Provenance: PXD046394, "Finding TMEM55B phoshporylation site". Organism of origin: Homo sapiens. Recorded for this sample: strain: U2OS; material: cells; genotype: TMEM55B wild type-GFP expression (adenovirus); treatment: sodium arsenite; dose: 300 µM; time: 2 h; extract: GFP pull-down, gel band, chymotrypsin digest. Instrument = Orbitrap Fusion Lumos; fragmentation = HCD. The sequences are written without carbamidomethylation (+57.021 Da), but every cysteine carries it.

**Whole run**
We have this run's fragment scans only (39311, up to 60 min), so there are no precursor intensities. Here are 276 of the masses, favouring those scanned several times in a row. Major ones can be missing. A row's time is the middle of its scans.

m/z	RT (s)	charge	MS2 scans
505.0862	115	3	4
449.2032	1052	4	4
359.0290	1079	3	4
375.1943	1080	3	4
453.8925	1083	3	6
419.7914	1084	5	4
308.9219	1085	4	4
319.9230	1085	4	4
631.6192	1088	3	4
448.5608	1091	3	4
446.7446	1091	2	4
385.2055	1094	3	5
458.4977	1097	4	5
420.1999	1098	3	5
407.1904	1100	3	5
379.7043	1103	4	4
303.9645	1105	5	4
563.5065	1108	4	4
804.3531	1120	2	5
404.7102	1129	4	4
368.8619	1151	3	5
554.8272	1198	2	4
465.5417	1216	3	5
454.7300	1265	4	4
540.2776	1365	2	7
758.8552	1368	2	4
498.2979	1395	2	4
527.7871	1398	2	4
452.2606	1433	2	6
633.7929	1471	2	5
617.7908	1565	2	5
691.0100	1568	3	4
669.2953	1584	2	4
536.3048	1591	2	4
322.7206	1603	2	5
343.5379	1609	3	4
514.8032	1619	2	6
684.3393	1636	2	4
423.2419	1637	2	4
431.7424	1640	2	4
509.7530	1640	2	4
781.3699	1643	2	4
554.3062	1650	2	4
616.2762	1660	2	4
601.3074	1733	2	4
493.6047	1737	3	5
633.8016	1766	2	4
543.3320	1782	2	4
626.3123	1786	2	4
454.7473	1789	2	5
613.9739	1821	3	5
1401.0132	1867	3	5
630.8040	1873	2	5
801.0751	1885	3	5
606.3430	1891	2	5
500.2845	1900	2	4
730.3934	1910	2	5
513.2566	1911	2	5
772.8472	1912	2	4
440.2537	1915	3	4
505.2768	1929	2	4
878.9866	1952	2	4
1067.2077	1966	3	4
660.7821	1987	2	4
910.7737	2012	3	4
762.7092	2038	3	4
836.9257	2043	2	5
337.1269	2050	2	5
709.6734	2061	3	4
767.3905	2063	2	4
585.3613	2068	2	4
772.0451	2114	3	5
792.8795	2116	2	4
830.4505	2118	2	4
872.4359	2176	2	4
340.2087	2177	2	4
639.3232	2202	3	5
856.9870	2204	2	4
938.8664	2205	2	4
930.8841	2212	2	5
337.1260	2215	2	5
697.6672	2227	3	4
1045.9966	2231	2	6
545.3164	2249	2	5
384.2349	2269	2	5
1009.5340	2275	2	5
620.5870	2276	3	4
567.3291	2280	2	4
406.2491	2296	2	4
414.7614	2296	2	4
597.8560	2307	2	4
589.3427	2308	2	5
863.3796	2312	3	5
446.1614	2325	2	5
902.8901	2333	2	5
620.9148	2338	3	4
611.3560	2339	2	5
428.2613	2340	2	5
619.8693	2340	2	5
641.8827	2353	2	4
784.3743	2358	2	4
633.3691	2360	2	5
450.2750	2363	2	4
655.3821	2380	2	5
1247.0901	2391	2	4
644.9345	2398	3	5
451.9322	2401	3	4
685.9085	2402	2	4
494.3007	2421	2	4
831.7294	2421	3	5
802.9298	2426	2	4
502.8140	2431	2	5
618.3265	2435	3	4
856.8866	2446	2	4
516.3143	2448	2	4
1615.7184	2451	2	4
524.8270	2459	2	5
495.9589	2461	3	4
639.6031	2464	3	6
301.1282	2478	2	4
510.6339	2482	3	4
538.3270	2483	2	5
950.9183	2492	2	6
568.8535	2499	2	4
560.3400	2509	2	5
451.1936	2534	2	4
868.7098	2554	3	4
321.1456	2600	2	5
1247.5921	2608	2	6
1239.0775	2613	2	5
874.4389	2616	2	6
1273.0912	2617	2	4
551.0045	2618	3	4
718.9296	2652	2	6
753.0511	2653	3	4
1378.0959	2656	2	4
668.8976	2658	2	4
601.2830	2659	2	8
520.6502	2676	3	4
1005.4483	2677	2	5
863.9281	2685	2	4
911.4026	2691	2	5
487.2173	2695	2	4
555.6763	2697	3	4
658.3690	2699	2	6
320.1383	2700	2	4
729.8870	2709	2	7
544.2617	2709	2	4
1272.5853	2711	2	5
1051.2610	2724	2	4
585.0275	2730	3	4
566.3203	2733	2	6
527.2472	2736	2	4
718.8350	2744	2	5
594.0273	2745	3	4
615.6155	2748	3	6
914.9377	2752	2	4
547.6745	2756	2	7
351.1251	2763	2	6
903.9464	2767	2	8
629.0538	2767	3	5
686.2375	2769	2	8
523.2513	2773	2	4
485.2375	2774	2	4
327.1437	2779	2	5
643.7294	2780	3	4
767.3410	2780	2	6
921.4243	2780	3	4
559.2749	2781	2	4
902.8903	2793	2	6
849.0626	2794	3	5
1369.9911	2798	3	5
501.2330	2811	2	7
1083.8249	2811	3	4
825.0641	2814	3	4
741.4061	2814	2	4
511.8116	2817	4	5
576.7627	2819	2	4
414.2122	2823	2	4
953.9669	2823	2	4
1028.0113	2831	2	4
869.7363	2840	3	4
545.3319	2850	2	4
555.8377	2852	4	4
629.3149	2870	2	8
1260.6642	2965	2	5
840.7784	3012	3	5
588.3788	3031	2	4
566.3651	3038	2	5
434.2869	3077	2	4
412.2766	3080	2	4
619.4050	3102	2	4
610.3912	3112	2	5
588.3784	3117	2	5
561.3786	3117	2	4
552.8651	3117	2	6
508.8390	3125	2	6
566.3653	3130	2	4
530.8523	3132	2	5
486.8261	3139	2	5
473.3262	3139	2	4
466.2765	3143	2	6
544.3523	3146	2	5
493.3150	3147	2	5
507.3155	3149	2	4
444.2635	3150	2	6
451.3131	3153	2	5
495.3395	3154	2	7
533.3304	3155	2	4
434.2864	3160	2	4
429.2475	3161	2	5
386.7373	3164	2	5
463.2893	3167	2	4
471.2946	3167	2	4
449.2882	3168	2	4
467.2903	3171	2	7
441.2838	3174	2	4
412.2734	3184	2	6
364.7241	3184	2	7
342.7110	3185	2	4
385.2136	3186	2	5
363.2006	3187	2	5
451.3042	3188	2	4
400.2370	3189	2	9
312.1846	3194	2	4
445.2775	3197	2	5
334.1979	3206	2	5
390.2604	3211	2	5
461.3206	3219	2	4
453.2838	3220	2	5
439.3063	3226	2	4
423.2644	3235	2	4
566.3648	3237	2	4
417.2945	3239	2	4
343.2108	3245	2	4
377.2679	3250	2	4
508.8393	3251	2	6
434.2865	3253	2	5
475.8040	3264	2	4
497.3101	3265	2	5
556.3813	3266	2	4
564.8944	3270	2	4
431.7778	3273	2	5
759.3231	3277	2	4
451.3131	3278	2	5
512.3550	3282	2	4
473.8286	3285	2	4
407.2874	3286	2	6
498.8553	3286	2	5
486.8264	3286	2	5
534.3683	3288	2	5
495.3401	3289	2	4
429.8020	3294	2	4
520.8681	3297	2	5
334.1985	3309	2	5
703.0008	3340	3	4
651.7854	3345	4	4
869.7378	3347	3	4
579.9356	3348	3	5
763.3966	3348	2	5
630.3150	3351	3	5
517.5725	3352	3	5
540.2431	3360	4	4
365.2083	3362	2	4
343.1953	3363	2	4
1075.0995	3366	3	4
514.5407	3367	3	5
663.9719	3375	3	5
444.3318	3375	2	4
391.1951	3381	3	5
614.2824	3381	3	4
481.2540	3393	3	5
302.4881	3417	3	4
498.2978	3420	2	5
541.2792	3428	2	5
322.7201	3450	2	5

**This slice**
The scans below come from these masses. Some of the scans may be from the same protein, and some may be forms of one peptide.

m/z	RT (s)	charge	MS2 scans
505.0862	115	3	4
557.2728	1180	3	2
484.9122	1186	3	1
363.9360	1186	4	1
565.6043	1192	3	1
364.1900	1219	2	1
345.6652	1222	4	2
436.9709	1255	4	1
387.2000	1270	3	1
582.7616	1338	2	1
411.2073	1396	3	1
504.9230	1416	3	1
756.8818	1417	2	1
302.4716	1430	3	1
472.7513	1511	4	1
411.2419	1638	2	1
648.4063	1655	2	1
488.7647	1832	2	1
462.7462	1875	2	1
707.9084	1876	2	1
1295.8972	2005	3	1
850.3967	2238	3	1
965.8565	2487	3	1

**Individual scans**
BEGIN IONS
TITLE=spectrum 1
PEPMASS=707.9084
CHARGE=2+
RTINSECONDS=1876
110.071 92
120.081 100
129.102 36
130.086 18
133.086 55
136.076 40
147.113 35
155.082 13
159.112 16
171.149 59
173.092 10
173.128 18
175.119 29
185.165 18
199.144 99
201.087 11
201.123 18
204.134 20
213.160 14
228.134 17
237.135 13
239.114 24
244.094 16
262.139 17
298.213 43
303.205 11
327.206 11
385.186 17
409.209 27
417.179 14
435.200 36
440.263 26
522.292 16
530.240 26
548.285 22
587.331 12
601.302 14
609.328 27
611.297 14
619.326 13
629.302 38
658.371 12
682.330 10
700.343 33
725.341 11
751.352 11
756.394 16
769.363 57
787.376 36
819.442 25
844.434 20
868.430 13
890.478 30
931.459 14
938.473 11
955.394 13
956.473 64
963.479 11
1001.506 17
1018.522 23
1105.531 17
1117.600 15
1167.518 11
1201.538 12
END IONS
Ranking:
  VVVVQAISALCQK - 99%
Protein: Coatomer subunit gamma-1 (COPG1, Q9Y678) (or a close relative)
Fragment ions: y1-18 129.102 | y1-17 130.086 | y1 147.113 | a2 171.149 | b2 199.144 | b3 298.213 | int. VVQ 327.206 | y3 435.200 | y4 548.285 | y5 619.326 | y12^2+ 658.371 | y7 819.442 | y8 890.478 | y9-17 1001.506 | y9 1018.522 | y10 1117.600
Apparently also in the isolation window: HTFSGVASVESSSGEAFHVGK/3 at m/z 707.34, with y2 204.134 | b2 239.114 | y3 303.205 | y4 440.263 | b5 530.240 | y5 587.331 | b6 629.302 | b7 700.343 | b8 787.376 | y8 844.434 | y9 931.459 | y11 1105.531

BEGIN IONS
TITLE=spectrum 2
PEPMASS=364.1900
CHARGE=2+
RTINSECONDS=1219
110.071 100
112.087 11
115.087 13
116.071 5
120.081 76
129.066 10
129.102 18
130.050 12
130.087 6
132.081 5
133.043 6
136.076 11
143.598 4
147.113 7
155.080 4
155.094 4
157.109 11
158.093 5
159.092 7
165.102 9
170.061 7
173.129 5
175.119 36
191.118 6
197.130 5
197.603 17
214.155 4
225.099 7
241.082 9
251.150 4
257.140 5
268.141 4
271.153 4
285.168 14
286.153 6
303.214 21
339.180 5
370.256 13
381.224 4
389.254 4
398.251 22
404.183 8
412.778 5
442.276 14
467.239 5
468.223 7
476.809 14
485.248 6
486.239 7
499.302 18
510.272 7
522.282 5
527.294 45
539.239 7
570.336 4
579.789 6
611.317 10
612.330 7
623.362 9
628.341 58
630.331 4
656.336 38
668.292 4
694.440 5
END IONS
Ranking:
  EAPGTPR - 80%
Protein: NHS-like protein 3 (NHSL3, Q9P206), if the peptide is right
Fragment ions: R-17 immonium 112.087 | y1-18 157.109 | y1-17 158.093 | y1 175.119 | y5-17 510.272 | y5 527.294

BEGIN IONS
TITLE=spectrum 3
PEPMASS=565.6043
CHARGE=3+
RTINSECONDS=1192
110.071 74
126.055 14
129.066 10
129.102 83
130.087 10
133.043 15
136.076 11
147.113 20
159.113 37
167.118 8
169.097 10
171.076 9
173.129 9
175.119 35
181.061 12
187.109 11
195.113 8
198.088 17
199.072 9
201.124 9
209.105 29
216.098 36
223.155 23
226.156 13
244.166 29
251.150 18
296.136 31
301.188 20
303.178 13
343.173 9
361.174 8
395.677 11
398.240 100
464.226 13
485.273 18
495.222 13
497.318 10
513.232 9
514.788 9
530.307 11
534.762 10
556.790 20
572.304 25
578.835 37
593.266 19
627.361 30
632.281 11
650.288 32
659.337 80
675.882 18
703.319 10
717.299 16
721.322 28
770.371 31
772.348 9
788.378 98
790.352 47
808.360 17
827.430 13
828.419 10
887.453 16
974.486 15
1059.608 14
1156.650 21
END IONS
Ranking:
  AHSPAEGASVESSSPGPK - 99%
Protein: Folliculin (FLCN, Q8NFG4)
Fragment ions: H immonium 110.071 | int. GA 129.066 | y1-18 129.102 | y1-17 130.087 | y1 147.113 | int. SV-28 159.113 | int. PA 169.097 | int. SV 187.109 | int. GAS-18 198.088 | b2 209.105 | int. GAS 216.098 | y2-18 226.156 | y2 244.166 | b3 296.136 | y3 301.188 | b9-18^2+ 395.677 | y4 398.240 | b5 464.226 | y5 485.273 | int. PAEGAS 513.232 | y6 572.304 | b6 593.266 | b7-18 632.281 | b7 650.288 | y7 659.337 | b8-18 703.319 | b8 721.322 | y8-18 770.371 | y8 788.378 | b9-18 790.352 | b9 808.360 | y9 887.453 | y10 974.486

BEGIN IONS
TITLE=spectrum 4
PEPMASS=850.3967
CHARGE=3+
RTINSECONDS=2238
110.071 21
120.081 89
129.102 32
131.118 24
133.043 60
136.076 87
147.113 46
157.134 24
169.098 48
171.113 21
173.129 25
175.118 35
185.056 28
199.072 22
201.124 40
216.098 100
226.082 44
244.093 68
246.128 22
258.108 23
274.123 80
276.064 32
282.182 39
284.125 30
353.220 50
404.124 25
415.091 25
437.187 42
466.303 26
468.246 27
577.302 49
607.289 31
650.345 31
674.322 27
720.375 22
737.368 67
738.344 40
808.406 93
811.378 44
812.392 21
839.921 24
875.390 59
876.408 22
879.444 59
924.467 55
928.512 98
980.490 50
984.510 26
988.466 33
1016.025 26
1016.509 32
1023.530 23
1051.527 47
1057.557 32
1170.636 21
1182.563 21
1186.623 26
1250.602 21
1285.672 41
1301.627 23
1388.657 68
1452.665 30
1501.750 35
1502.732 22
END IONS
Ranking:
  NECDPALALLSDYVLHNSNTM[Oxidation]R - 90%
Protein: 26S proteasome non-ATPase regulatory subunit 2 (PSMD2, Q13200)
Fragment ions: H immonium 110.071 | C(cam) immonium 133.043 | Y immonium 136.076 | y1 175.118 | a2 216.098 | b2-18 226.082 | b2 244.093 | int. PAL 282.182 | int. DPA 284.125 | int. PALA 353.220 | b3 404.124 | int. PALAL 466.303 | y11-18^2+ 674.322 | y21^3+ 812.392 | y14^2+ 839.921 | y7 875.390 | y8-64 924.467 | y8 988.466 | y18^2+ 1016.025 | y10 1250.602 | y11-64 1301.627 | y12-64 1388.657 | y12 1452.665 | y13-64 1501.750
Apparently also in the isolation window: LCYVALDFEQEMATAASSSSLEK/3 at m/z 850.73, with y1 147.113 | b2 274.123 | b3 437.187 | b6 720.375 | y7 737.368 | y8 808.406 | y9 879.444 | y10 980.490 | y11 1051.527

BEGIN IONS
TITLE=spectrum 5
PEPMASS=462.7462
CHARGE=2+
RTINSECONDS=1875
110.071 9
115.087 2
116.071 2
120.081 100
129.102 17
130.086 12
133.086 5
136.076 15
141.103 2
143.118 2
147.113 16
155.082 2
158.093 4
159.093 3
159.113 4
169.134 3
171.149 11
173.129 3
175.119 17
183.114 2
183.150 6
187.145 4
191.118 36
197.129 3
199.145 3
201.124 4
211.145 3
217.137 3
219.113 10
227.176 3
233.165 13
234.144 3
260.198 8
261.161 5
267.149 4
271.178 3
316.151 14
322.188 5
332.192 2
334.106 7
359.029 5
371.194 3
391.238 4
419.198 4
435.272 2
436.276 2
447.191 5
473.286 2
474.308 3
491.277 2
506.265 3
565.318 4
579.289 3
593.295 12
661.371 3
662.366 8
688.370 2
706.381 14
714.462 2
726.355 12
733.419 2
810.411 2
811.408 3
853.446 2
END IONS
Ranking:
  AFLSDMIK - 99%
Protein: Lipopolysaccharide-responsive and beige-like anchor protein (LRBA, P50851)
Fragment ions: F immonium 120.081 | y1-18 129.102 | y1-17 130.086 | y1 147.113 | int. LS-28 173.129 | int. LS-18 183.114 | a2 191.118 | int. LS 201.124 | b2 219.113 | int. FL-28 233.165 | y2 260.198 | int. FL 261.161 | int. LSD 316.151 | int. SDM 334.106 | y3 391.238 | int. LSDM 447.191 | y4 506.265 | y5 593.295 | y6-18 688.370 | y6 706.381 | y7 853.446

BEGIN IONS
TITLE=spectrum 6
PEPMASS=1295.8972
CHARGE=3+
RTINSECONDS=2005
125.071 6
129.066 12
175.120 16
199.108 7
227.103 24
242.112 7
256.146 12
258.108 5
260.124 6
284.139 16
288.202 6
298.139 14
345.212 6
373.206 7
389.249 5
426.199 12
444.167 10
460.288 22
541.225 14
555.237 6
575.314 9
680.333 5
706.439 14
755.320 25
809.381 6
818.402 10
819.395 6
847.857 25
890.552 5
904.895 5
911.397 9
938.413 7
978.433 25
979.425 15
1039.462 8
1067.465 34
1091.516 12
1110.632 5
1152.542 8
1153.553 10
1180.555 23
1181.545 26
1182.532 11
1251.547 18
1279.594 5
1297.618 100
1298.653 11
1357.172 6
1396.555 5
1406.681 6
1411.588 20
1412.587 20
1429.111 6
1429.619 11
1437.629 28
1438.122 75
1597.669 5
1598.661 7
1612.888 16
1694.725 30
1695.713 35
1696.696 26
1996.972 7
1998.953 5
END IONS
Ranking:
  GAEPEAQDVDPRPEAEEEELPWCCICNEDATLR - 99%
Protein: Abscission/NoCut checkpoint regulator (ZFYVE19, Q96K21)
Fragment ions: b2 129.066 | y1 175.120 | b3 258.108 | y2 288.202 | int. AEP 298.139 | y3 389.249 | int. PEAQ 426.199 | int. PWC 444.167 | y4 460.288 | int. PEAQD 541.225 | b6 555.237 | y5 575.314 | int. PRPEAE 680.333 | y7 818.402 | y13^2+ 847.857 | y8 978.433 | y9 1091.516 | y10 1251.547 | y11 1411.588 | y11 isotope 1412.587 | y23-17^2+ 1429.111 | y23-17^2+ isotope 1429.619 | y23^2+ 1437.629 | y23^2+ isotope 1438.122 | y12 1597.669 | y12 isotope 1598.661 | y13 1694.725

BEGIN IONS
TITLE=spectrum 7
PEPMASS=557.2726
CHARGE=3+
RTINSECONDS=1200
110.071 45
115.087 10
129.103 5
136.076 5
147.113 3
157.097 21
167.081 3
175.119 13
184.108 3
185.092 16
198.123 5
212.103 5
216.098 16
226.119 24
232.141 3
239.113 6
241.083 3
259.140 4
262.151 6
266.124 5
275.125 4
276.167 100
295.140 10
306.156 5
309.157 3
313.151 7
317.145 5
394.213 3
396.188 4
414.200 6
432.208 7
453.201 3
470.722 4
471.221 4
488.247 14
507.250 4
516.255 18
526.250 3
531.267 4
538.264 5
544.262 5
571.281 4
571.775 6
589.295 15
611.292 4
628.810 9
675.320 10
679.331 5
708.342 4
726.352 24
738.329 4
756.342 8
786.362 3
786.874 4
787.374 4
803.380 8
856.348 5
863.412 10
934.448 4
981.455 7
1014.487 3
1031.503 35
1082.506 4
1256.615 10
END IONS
Ranking:
  PSQTPQPAHHTPDTR - 99%
Protein: Abscission/NoCut checkpoint regulator (ZFYVE19, Q96K21)
Fragment ions: H immonium 110.071 | a2 157.097 | b2-18 167.081 | y1 175.119 | b2 185.092 | int. PQ-28 198.123 | int. SQ 216.098 | int. PQ 226.119 | int. HT 239.113 | y2-17 259.140 | int. HH 275.125 | y2 276.167 | b3-18 295.140 | int. PAH 306.156 | b3 313.151 | int. SQT 317.145 | b4-18 396.188 | b4 414.200 | y7^2+ 432.208 | y4-17 471.221 | y4 488.247 | y9-18^2+ 507.250 | y9^2+ 516.255 | int. PQPAH 531.267 | int. PAHHT 544.262 | y5-18 571.281 | y10-17^2+ 571.775 | y5 589.295 | y11^2+ 628.810 | y12^2+ 679.331 | y6-18 708.342 | y6 726.352 | y14^2+ 786.874 | y14^2+ isotope 787.374 | y7 863.412 | y8 934.448 | y9 1031.503 | y11 1256.615

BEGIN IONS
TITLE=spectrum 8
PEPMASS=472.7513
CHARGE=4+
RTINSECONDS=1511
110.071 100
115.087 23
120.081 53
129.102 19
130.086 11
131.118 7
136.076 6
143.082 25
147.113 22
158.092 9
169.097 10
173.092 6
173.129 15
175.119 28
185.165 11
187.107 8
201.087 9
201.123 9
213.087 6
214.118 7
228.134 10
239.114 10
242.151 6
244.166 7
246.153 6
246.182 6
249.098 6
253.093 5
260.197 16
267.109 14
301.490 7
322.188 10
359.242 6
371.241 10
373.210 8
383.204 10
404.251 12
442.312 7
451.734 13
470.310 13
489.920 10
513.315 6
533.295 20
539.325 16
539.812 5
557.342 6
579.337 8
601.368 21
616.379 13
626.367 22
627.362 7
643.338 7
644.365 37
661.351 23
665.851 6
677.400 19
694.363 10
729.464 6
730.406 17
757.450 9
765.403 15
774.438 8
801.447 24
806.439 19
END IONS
Ranking:
  KQGFDLNVPGGEIDASLK - 60%
Protein: Neuroblast differentiation-associated protein AHNAK (AHNAK, Q09666), if the peptide is right
Fragment ions: b2-18^2+ 120.081 | y1-18 129.102 | y1-17 130.086 | y1 147.113 | y4-17^2+ 201.123 | y2 260.197 | b8^2+ 451.734 | y5 533.295
Apparently also in the isolation window: AAAEELLAR/2 at m/z 472.26, with b2 143.082 | y1 175.119 | b3 214.118 | y3 359.242 | y5 601.368 | y6 730.406 | y7 801.447

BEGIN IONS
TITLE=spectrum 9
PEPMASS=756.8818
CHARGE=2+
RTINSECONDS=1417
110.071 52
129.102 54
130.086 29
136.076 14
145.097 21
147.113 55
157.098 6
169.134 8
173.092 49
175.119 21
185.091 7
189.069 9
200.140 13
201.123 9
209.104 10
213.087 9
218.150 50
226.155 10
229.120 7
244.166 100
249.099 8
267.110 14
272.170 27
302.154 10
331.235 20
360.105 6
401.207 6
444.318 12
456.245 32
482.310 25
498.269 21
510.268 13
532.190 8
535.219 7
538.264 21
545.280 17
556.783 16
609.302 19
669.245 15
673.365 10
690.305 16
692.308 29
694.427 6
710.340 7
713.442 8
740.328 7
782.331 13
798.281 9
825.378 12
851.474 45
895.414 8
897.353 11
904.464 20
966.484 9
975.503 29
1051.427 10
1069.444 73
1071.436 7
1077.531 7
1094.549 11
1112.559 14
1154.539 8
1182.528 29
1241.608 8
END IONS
Ranking:
  TAVEHATDEDILAK - 99%
Protein: a variant or close relative of Lipopolysaccharide-responsive and beige-like anchor protein (LRBA, P50851)
Fragment ions: H immonium 110.071 | y1-18 129.102 | y1-17 130.086 | a2 145.097 | y1 147.113 | b2 173.092 | y2-18 200.140 | y2-17 201.123 | int. HA 209.104 | y2 218.150 | int. VE 229.120 | a3 244.166 | int. EH-18 249.099 | int. EH 267.110 | y3 331.235 | int. DED 360.105 | b4 401.207 | y4 444.318 | a5 510.268 | b5 538.264 | y10^2+ 556.783 | b6 609.302 | b8 825.378 | y8 904.464 | y9 975.503 | b10-18 1051.427 | b10 1069.444 | y10-18 1094.549 | y10 1112.559 | a11 1154.539 | b11 1182.528 | y11 1241.608

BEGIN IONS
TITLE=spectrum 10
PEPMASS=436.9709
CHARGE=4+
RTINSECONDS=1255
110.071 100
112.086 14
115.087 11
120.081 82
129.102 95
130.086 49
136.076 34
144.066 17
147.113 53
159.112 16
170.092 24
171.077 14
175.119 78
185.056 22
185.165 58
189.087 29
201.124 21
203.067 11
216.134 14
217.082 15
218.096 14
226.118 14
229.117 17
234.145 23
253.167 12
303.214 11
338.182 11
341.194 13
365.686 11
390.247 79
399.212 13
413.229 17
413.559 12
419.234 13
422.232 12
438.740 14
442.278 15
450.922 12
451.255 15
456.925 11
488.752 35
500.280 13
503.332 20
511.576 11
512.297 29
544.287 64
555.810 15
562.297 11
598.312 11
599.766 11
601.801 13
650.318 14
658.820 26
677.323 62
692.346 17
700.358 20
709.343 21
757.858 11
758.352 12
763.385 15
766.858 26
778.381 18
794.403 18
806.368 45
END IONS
Ranking:
  VIDTNDHRPQFSTSK - 99%
Protein: Protocadherin Fat 1 (FAT1, Q14517)
Fragment ions: H immonium 110.071 | R-17 immonium 112.086 | F immonium 120.081 | y1-18 129.102 | y1-17 130.086 | y1 147.113 | a2 185.165 | y2-18 216.134 | y2 234.145 | y13^3+ 511.576 | y9^2+ 544.287 | y10^2+ 601.801 | y11^2+ 658.820 | y12^2+ 709.343 | y13-18^2+ 757.858 | y13-17^2+ 758.352 | y13^2+ 766.858 | y7 794.403
Apparently also in the isolation window: IRYEDEISKR/3 at m/z 436.90, with y1 175.119 | y2 303.214 | y3 390.247 | y4 503.332 | b4 562.297 | b5 677.323 | b6 806.368

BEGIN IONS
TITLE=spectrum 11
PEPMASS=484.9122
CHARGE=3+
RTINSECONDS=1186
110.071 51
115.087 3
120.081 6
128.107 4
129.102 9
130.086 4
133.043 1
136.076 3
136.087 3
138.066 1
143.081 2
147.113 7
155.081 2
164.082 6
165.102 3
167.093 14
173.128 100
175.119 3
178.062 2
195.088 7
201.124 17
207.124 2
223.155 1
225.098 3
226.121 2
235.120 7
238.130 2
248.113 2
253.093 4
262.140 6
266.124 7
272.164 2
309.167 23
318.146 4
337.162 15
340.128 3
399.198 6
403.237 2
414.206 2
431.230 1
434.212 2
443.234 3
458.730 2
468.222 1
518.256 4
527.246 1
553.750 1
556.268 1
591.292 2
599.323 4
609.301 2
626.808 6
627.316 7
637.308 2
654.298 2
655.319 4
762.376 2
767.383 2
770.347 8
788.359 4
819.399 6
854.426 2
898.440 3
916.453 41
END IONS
Ranking:
  SLAAGHPGYISHDK - 99%
Protein: Folliculin (FLCN, Q8NFG4)
Fragment ions: H immonium 110.071 | int. AA-28 115.087 | y1-18 129.102 | y1-17 130.086 | Y immonium 136.076 | int. AA 143.081 | y1 147.113 | int. PG 155.081 | int. GH-28 167.093 | a2 173.128 | int. GH 195.088 | b2 201.124 | int. HP-28 207.124 | int. SH 225.098 | int. HP 235.120 | int. HD 253.093 | y2 262.140 | int. AGH 266.124 | b3 272.164 | int. PGY 318.146 | int. AAGH 337.162 | int. SHD 340.128 | y3 399.198 | int. PGYI 431.230 | y8^2+ 458.730 | y4-18 468.222 | y9-18^2+ 518.256 | y11^2+ 591.292 | y5 599.323 | y12^2+ 626.808 | int. PGYISH 655.319 | y6 762.376 | y7 819.399 | b9 854.426 | y8-18 898.440 | y8 916.453

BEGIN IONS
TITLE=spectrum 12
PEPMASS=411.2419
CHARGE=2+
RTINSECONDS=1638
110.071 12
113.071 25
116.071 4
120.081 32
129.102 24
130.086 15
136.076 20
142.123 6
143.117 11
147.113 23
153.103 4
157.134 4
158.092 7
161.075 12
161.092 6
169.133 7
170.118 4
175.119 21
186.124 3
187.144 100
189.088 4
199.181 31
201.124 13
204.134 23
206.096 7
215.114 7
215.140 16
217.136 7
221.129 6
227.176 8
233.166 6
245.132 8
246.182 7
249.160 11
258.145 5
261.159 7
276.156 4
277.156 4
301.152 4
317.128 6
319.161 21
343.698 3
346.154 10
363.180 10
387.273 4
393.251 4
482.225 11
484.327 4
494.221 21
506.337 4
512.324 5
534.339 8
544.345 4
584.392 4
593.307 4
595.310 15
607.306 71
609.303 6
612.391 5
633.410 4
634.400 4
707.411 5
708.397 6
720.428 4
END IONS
Ranking:
  LLLYDGK - 99%
Protein: Lipopolysaccharide-responsive and beige-like anchor protein (LRBA, P50851)
Fragment ions: y1-18 129.102 | y1-17 130.086 | Y immonium 136.076 | y1 147.113 | y2-18 186.124 | a2 199.181 | y2 204.134 | b2 227.176 | y3-18 301.152 | y3 319.161 | y4 482.225 | y5 595.310 | y6 708.397

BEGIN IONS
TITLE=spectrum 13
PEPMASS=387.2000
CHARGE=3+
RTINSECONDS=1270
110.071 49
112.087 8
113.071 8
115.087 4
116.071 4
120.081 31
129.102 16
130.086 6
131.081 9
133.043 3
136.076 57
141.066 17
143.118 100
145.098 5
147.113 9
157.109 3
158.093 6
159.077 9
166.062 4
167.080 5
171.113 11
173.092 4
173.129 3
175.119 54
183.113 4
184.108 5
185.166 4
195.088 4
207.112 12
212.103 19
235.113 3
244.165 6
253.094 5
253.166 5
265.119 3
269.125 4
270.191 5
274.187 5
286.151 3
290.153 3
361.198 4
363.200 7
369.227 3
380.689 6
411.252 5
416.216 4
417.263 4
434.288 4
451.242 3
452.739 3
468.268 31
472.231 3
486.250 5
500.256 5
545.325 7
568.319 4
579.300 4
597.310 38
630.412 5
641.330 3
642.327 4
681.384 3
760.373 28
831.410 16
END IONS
Ranking:
  GIGTAYEGHVR - 99%
Protein: Serine/threonine-protein kinase MRCK alpha (CDC42BPA, Q5VT25)
Fragment ions: H immonium 110.071 | R-17 immonium 112.087 | int. GT-28 131.081 | Y immonium 136.076 | int. GT-18 141.066 | a2 143.118 | int. TA-28 145.098 | y1-18 157.109 | y1-17 158.093 | int. GT 159.077 | b2 171.113 | int. TA 173.092 | y1 175.119 | int. GH 195.088 | y2 274.187 | y5-18^2+ 290.153 | y6^2+ 380.689 | y4-17 451.242 | y4 468.268 | y5-18 579.300 | y5 597.310 | y6 760.373 | y7 831.410

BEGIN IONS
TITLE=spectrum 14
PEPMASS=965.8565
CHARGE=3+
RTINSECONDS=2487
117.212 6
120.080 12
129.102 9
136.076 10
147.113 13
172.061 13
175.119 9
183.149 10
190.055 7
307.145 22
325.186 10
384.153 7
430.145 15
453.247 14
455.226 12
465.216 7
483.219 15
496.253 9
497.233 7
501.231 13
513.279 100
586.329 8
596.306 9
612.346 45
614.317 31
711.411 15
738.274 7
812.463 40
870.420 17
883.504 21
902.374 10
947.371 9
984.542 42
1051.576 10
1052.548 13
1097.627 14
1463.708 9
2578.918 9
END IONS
Ranking: unidentified
Some peaks fit a peptide that may have been co-isolated: VGSAADIPINISETDLSLLTATVVPPSGR/3 at m/z 965.19, with y1 175.119 | b6 501.231 | y5 513.279 | y6 612.346 | b7 614.317 | y7 711.411 | y8 812.463 | y9 883.504 | y10 984.542 | b11 1051.576 | y11 1097.627

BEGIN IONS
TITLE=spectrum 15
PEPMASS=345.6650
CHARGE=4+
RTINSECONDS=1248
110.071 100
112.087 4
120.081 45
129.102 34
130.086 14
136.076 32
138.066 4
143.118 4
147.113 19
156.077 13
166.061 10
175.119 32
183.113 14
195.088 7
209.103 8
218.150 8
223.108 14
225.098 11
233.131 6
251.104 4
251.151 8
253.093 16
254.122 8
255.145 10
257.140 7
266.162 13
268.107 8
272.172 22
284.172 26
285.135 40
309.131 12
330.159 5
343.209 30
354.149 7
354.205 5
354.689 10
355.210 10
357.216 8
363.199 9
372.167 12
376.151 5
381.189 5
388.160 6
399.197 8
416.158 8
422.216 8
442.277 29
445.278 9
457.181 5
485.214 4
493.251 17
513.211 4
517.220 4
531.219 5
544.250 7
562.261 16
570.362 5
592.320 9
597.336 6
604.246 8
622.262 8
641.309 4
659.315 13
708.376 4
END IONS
Ranking:
  VFHSYSPYDHK - 99%
Protein: Threonylcarbamoyladenosine tRNA methylthiotransferase (CDKAL1, Q5VV42)
Fragment ions: H immonium 110.071 | F immonium 120.081 | y1-18 129.102 | y1-17 130.086 | Y immonium 136.076 | y1 147.113 | y2-18 266.162 | y2 284.172 | y5^2+ 330.159 | int. FHS 372.167 | int. PYD 376.151 | y3-18 381.189 | int. HSY 388.160 | y3 399.197 | int. YDH 416.158 | int. PYDH 513.211 | y4-18 544.250 | y4 562.261 | y5-18 641.309 | y5 659.315
Apparently also in the isolation window: NGHLAVVAPR/3 at m/z 345.20, with y1 175.119 | y2 272.172 | b3 309.131 | y3 343.209 | b4 422.216 | y4 442.277 | b5 493.251 | b6 592.320

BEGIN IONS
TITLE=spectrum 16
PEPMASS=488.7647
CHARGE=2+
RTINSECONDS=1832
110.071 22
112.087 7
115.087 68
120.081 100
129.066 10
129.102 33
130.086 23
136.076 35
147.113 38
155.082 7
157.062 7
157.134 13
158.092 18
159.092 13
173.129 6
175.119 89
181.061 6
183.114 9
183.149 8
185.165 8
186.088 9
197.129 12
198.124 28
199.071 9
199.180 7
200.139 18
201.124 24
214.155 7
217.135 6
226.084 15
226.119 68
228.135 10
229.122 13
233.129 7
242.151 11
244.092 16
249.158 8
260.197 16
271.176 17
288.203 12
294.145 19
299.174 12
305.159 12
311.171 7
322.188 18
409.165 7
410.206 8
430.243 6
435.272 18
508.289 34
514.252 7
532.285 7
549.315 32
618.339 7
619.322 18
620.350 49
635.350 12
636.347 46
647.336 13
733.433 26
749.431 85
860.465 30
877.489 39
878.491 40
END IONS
Ranking:
  ENLANIFR - 99%
Protein: Lipopolysaccharide-responsive and beige-like anchor protein (LRBA, P50851)
Fragment ions: R-17 immonium 112.087 | F immonium 120.081 | y1-17 158.092 | y1 175.119 | b2-18 226.084 | b2 244.092 | int. NLA 299.174 | y2-17 305.159 | y2 322.188 | b4-18 410.206 | y3 435.272 | y4-17 532.285 | y4 549.315 | y5 620.350 | y6 733.433

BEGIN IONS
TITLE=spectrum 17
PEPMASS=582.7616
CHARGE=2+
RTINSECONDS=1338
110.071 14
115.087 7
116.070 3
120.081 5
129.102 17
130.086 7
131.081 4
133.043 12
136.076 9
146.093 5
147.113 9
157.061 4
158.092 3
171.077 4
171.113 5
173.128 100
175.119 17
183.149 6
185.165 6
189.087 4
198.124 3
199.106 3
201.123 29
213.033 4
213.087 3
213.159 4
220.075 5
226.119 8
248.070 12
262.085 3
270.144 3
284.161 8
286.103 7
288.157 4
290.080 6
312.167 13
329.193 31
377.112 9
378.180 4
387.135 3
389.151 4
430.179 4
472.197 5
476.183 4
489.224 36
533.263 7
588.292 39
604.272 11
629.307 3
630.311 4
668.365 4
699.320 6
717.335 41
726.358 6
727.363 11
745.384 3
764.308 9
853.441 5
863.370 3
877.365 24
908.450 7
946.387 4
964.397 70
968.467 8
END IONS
Ranking:
  SLSCEVCPGR - 99%
Protein: Folliculin (FLCN, Q8NFG4)
Fragment ions: C(cam) immonium 133.043 | y1-17 158.092 | a2 173.128 | y1 175.119 | b2 201.123 | int. SC-28 220.075 | int. SC 248.070 | int. CE-28 262.085 | b3-18 270.144 | b3 288.157 | int. CE 290.080 | y3-17 312.167 | y3 329.193 | int. SCE 377.112 | int. CEV 389.151 | b4-18 430.179 | y4-17 472.197 | int. SCEV 476.183 | y4 489.224 | y5 588.292 | y6-18 699.320 | y6 717.335 | y7 877.365 | y8-18 946.387 | y8 964.397

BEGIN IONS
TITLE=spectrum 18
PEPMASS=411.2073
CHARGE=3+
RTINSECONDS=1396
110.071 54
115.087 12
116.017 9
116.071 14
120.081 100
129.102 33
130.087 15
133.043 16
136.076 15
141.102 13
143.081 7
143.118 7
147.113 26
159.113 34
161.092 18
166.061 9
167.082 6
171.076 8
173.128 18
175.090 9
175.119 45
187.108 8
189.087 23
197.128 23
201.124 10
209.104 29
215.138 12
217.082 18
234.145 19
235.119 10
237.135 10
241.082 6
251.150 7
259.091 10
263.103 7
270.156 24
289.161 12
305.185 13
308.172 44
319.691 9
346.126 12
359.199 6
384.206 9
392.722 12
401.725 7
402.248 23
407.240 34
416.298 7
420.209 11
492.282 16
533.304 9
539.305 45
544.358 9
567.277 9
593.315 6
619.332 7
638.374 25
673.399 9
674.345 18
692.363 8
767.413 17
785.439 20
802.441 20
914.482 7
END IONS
Ranking:
  TSEEFVHINR - 99%
Protein: Lipopolysaccharide-responsive and beige-like anchor protein (LRBA, P50851)
Fragment ions: H immonium 110.071 | F immonium 120.081 | a2 161.092 | b2-18 171.076 | y1 175.119 | b2 189.087 | y4^2+ 270.156 | y2 289.161 | y5^2+ 319.691 | int. SEE 346.126 | int. FVH 384.206 | y3 402.248 | y4 539.305 | y5 638.374 | y6 785.439 | y7 914.482
Apparently also in the isolation window: AHVVPCFDASK/3 at m/z 410.87, with y1 147.113 | b2 209.104 | y2 234.145 | b3 308.172 | b4 407.240 | y4 420.209 | y5 567.277

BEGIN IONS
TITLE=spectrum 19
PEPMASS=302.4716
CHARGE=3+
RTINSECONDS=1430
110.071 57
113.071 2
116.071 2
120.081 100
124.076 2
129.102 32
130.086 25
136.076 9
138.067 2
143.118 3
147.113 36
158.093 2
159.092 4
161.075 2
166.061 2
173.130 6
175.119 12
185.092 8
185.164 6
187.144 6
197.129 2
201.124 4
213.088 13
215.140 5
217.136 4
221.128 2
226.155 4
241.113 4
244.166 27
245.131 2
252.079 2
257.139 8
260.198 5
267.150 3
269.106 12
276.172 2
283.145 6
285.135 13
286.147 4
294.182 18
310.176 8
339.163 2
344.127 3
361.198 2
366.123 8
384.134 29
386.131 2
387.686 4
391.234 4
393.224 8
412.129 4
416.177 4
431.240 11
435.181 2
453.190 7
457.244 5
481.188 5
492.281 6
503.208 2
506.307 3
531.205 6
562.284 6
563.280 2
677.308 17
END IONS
Ranking:
  MPDMHFK - 99%
Protein: Neuroblast differentiation-associated protein AHNAK (AHNAK, Q09666)
Fragment ions: H immonium 110.071 | F immonium 120.081 | y1-18 129.102 | y1-17 130.086 | y1 147.113 | int. PD-28 185.092 | int. PD 213.088 | int. MH-28 241.113 | int. HF-28 257.139 | int. MH 269.106 | y2-18 276.172 | int. HF 285.135 | y2 294.182 | y5^2+ 339.163 | b3 344.127 | int. DMH 384.134 | y6^2+ 387.686 | int. MHF 416.177 | y3 431.240 | int. PDMH 481.188 | int. DMHF 531.205 | y4 562.284 | y5 677.308

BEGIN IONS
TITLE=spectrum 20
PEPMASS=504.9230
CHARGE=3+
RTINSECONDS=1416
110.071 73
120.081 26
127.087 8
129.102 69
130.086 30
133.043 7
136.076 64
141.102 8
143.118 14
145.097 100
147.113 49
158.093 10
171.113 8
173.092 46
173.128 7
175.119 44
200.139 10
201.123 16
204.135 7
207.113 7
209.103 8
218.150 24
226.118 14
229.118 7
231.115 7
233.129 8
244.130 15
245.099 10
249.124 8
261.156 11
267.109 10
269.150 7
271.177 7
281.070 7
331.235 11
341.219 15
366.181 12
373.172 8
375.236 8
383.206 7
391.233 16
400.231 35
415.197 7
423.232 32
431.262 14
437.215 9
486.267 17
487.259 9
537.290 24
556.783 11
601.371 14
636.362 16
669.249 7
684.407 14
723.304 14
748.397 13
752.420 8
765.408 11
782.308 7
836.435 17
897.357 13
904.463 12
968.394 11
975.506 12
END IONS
Same neutral mass as scan 9, in a different charge state and at about the same time. The peaks in common include that scan's b2, y1, y2, y3, y8, y9 and y10^2+.
Ranking:
  TAVEHATDEDILAK - 99%
Protein: a variant or close relative of Lipopolysaccharide-responsive and beige-like anchor protein (LRBA, P50851)
Fragment ions: H immonium 110.071 | y1-18 129.102 | y1-17 130.086 | a2 145.097 | y1 147.113 | b2 173.092 | y2-18 200.139 | y2-17 201.123 | y2 218.150 | y3 331.235 | int. AVEH 437.215 | y10^2+ 556.783 | y8 904.463 | y9 975.506

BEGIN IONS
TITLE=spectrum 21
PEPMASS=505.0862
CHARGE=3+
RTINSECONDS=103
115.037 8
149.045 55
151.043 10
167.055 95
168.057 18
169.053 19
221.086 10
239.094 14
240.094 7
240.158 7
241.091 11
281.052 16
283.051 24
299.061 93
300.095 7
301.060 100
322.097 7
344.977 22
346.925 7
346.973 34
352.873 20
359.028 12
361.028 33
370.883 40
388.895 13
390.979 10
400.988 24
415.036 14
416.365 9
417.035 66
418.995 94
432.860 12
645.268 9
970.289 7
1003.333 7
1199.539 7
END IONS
Ranking: no peptide assigned

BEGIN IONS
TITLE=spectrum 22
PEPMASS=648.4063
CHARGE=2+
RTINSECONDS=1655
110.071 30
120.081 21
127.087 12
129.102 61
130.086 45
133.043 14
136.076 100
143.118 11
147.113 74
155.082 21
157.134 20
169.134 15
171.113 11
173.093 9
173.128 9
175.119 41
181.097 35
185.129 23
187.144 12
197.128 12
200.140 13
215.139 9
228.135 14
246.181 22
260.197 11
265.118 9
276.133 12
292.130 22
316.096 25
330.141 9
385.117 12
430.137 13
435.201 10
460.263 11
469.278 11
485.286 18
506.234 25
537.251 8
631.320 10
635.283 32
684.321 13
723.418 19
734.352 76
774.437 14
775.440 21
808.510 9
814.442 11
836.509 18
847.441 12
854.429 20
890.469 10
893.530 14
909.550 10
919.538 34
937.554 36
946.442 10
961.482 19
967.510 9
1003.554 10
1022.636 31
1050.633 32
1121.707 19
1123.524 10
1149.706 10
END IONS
Ranking:
  VQREPLLTLVK - 99%
Protein: 26S proteasome non-ATPase regulatory subunit 2 (PSMD2, Q13200)
Fragment ions: y1-18 129.102 | y1-17 130.086 | y1 147.113 | a2 200.140 | b2 228.135 | y2 246.181 | b8^2+ 469.278 | b6 723.418 | a7 808.510 | b7 836.509 | a8 909.550 | b8-18 919.538 | b8 937.554 | a9 1022.636 | b9 1050.633 | a10 1121.707 | b10 1149.706
Apparently also in the isolation window: EGM[Oxidation]NIVEAMER/2 at m/z 647.79, with y1 175.119 | y3 435.201 | y5 635.283 | y6 734.352 | y7 847.441 | y8 961.482

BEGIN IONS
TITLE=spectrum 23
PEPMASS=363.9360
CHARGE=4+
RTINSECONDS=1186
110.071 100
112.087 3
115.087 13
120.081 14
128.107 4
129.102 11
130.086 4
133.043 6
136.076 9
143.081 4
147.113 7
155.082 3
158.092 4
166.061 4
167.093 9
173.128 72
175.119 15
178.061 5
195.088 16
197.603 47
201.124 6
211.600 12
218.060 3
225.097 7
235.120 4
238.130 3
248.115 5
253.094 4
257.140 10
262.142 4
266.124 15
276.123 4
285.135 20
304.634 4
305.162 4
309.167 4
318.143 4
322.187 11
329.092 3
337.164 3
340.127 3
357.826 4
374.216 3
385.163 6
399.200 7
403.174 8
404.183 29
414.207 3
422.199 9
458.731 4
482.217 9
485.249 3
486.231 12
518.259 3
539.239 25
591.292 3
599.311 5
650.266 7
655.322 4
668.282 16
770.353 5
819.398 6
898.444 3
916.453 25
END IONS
The same neutral mass as scan 11, at another charge and at about the same time. The peaks in common include that scan's y1, y2, y3, y5, y7, y8, y8^2+ and y11^2+.
Ranking:
  SLAAGHPGYISHDK - 99%
Protein: Folliculin (FLCN, Q8NFG4)
Fragment ions: H immonium 110.071 | y1-18 129.102 | y1-17 130.086 | Y immonium 136.076 | y1 147.113 | a2 173.128 | b2 201.124 | y2 262.142 | int. AGH 266.124 | int. PGY 318.143 | int. AAGH 337.164 | int. SHD 340.127 | y3 399.200 | y8^2+ 458.731 | y4 486.231 | y9-18^2+ 518.259 | y11^2+ 591.292 | y5 599.311 | int. PGYISH 655.322 | y7 819.398 | y8-18 898.444 | y8 916.453

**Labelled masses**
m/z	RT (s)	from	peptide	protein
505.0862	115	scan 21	not assigned	-
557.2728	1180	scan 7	PSQTPQPAHHTPDTR	ZFYVE19
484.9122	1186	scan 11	SLAAGHPGYISHDK	FLCN
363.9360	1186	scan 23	SLAAGHPGYISHDK	FLCN
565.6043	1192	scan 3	AHSPAEGASVESSSPGPK	FLCN
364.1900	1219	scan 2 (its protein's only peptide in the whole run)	EAPGTPR (uncertain)	NHSL3, if the peptide is right (rests on one peptide)
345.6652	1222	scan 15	VFHSYSPYDHK	CDKAL1
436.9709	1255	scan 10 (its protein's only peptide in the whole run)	VIDTNDHRPQFSTSK	FAT1 (rests on one peptide)
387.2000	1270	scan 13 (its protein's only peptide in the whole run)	GIGTAYEGHVR	CDC42BPA (rests on one peptide)
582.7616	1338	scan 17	SLSCEVCPGR	FLCN
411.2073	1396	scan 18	TSEEFVHINR	LRBA
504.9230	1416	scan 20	TAVEHATDEDILAK	a variant or close relative of LRBA
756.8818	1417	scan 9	TAVEHATDEDILAK	a variant or close relative of LRBA
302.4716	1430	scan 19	MPDMHFK	AHNAK
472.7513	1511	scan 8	KQGFDLNVPGGEIDASLK (uncertain)	AHNAK, if the peptide is right
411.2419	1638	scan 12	LLLYDGK	LRBA
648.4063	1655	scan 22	VQREPLLTLVK	PSMD2
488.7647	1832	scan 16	ENLANIFR	LRBA
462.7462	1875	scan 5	AFLSDMIK	LRBA
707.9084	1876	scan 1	VVVVQAISALCQK	COPG1 (or a close relative)
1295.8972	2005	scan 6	GAEPEAQDVDPRPEAEEEELPWCCICNEDATLR	ZFYVE19
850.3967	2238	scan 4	NECDPALALLSDYVLHNSNTM[Oxidation]R	PSMD2
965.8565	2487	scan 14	not assigned	-

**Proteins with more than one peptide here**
- Scans 3, 11, 17 and 23: 3 peptides of Folliculin (FLCN, Q8NFG4). These scans cover residues 60-77, 87-100 and 128-137 of its 579 residues.
- Scans 4 and 22: 2 peptides of 26S proteasome non-ATPase regulatory subunit 2 (PSMD2, Q13200). These scans cover residues 179-189 and 457-478 of its 908 residues.
- Scans 5, 9, 12, 16, 18 and 20: 5 peptides of Lipopolysaccharide-responsive and beige-like anchor protein (LRBA, P50851) or of its close relatives.
- Scans 6 and 7: 2 peptides of Abscission/NoCut checkpoint regulator (ZFYVE19, Q96K21). These scans cover residues 233-247 and 399-431 of its 471 residues.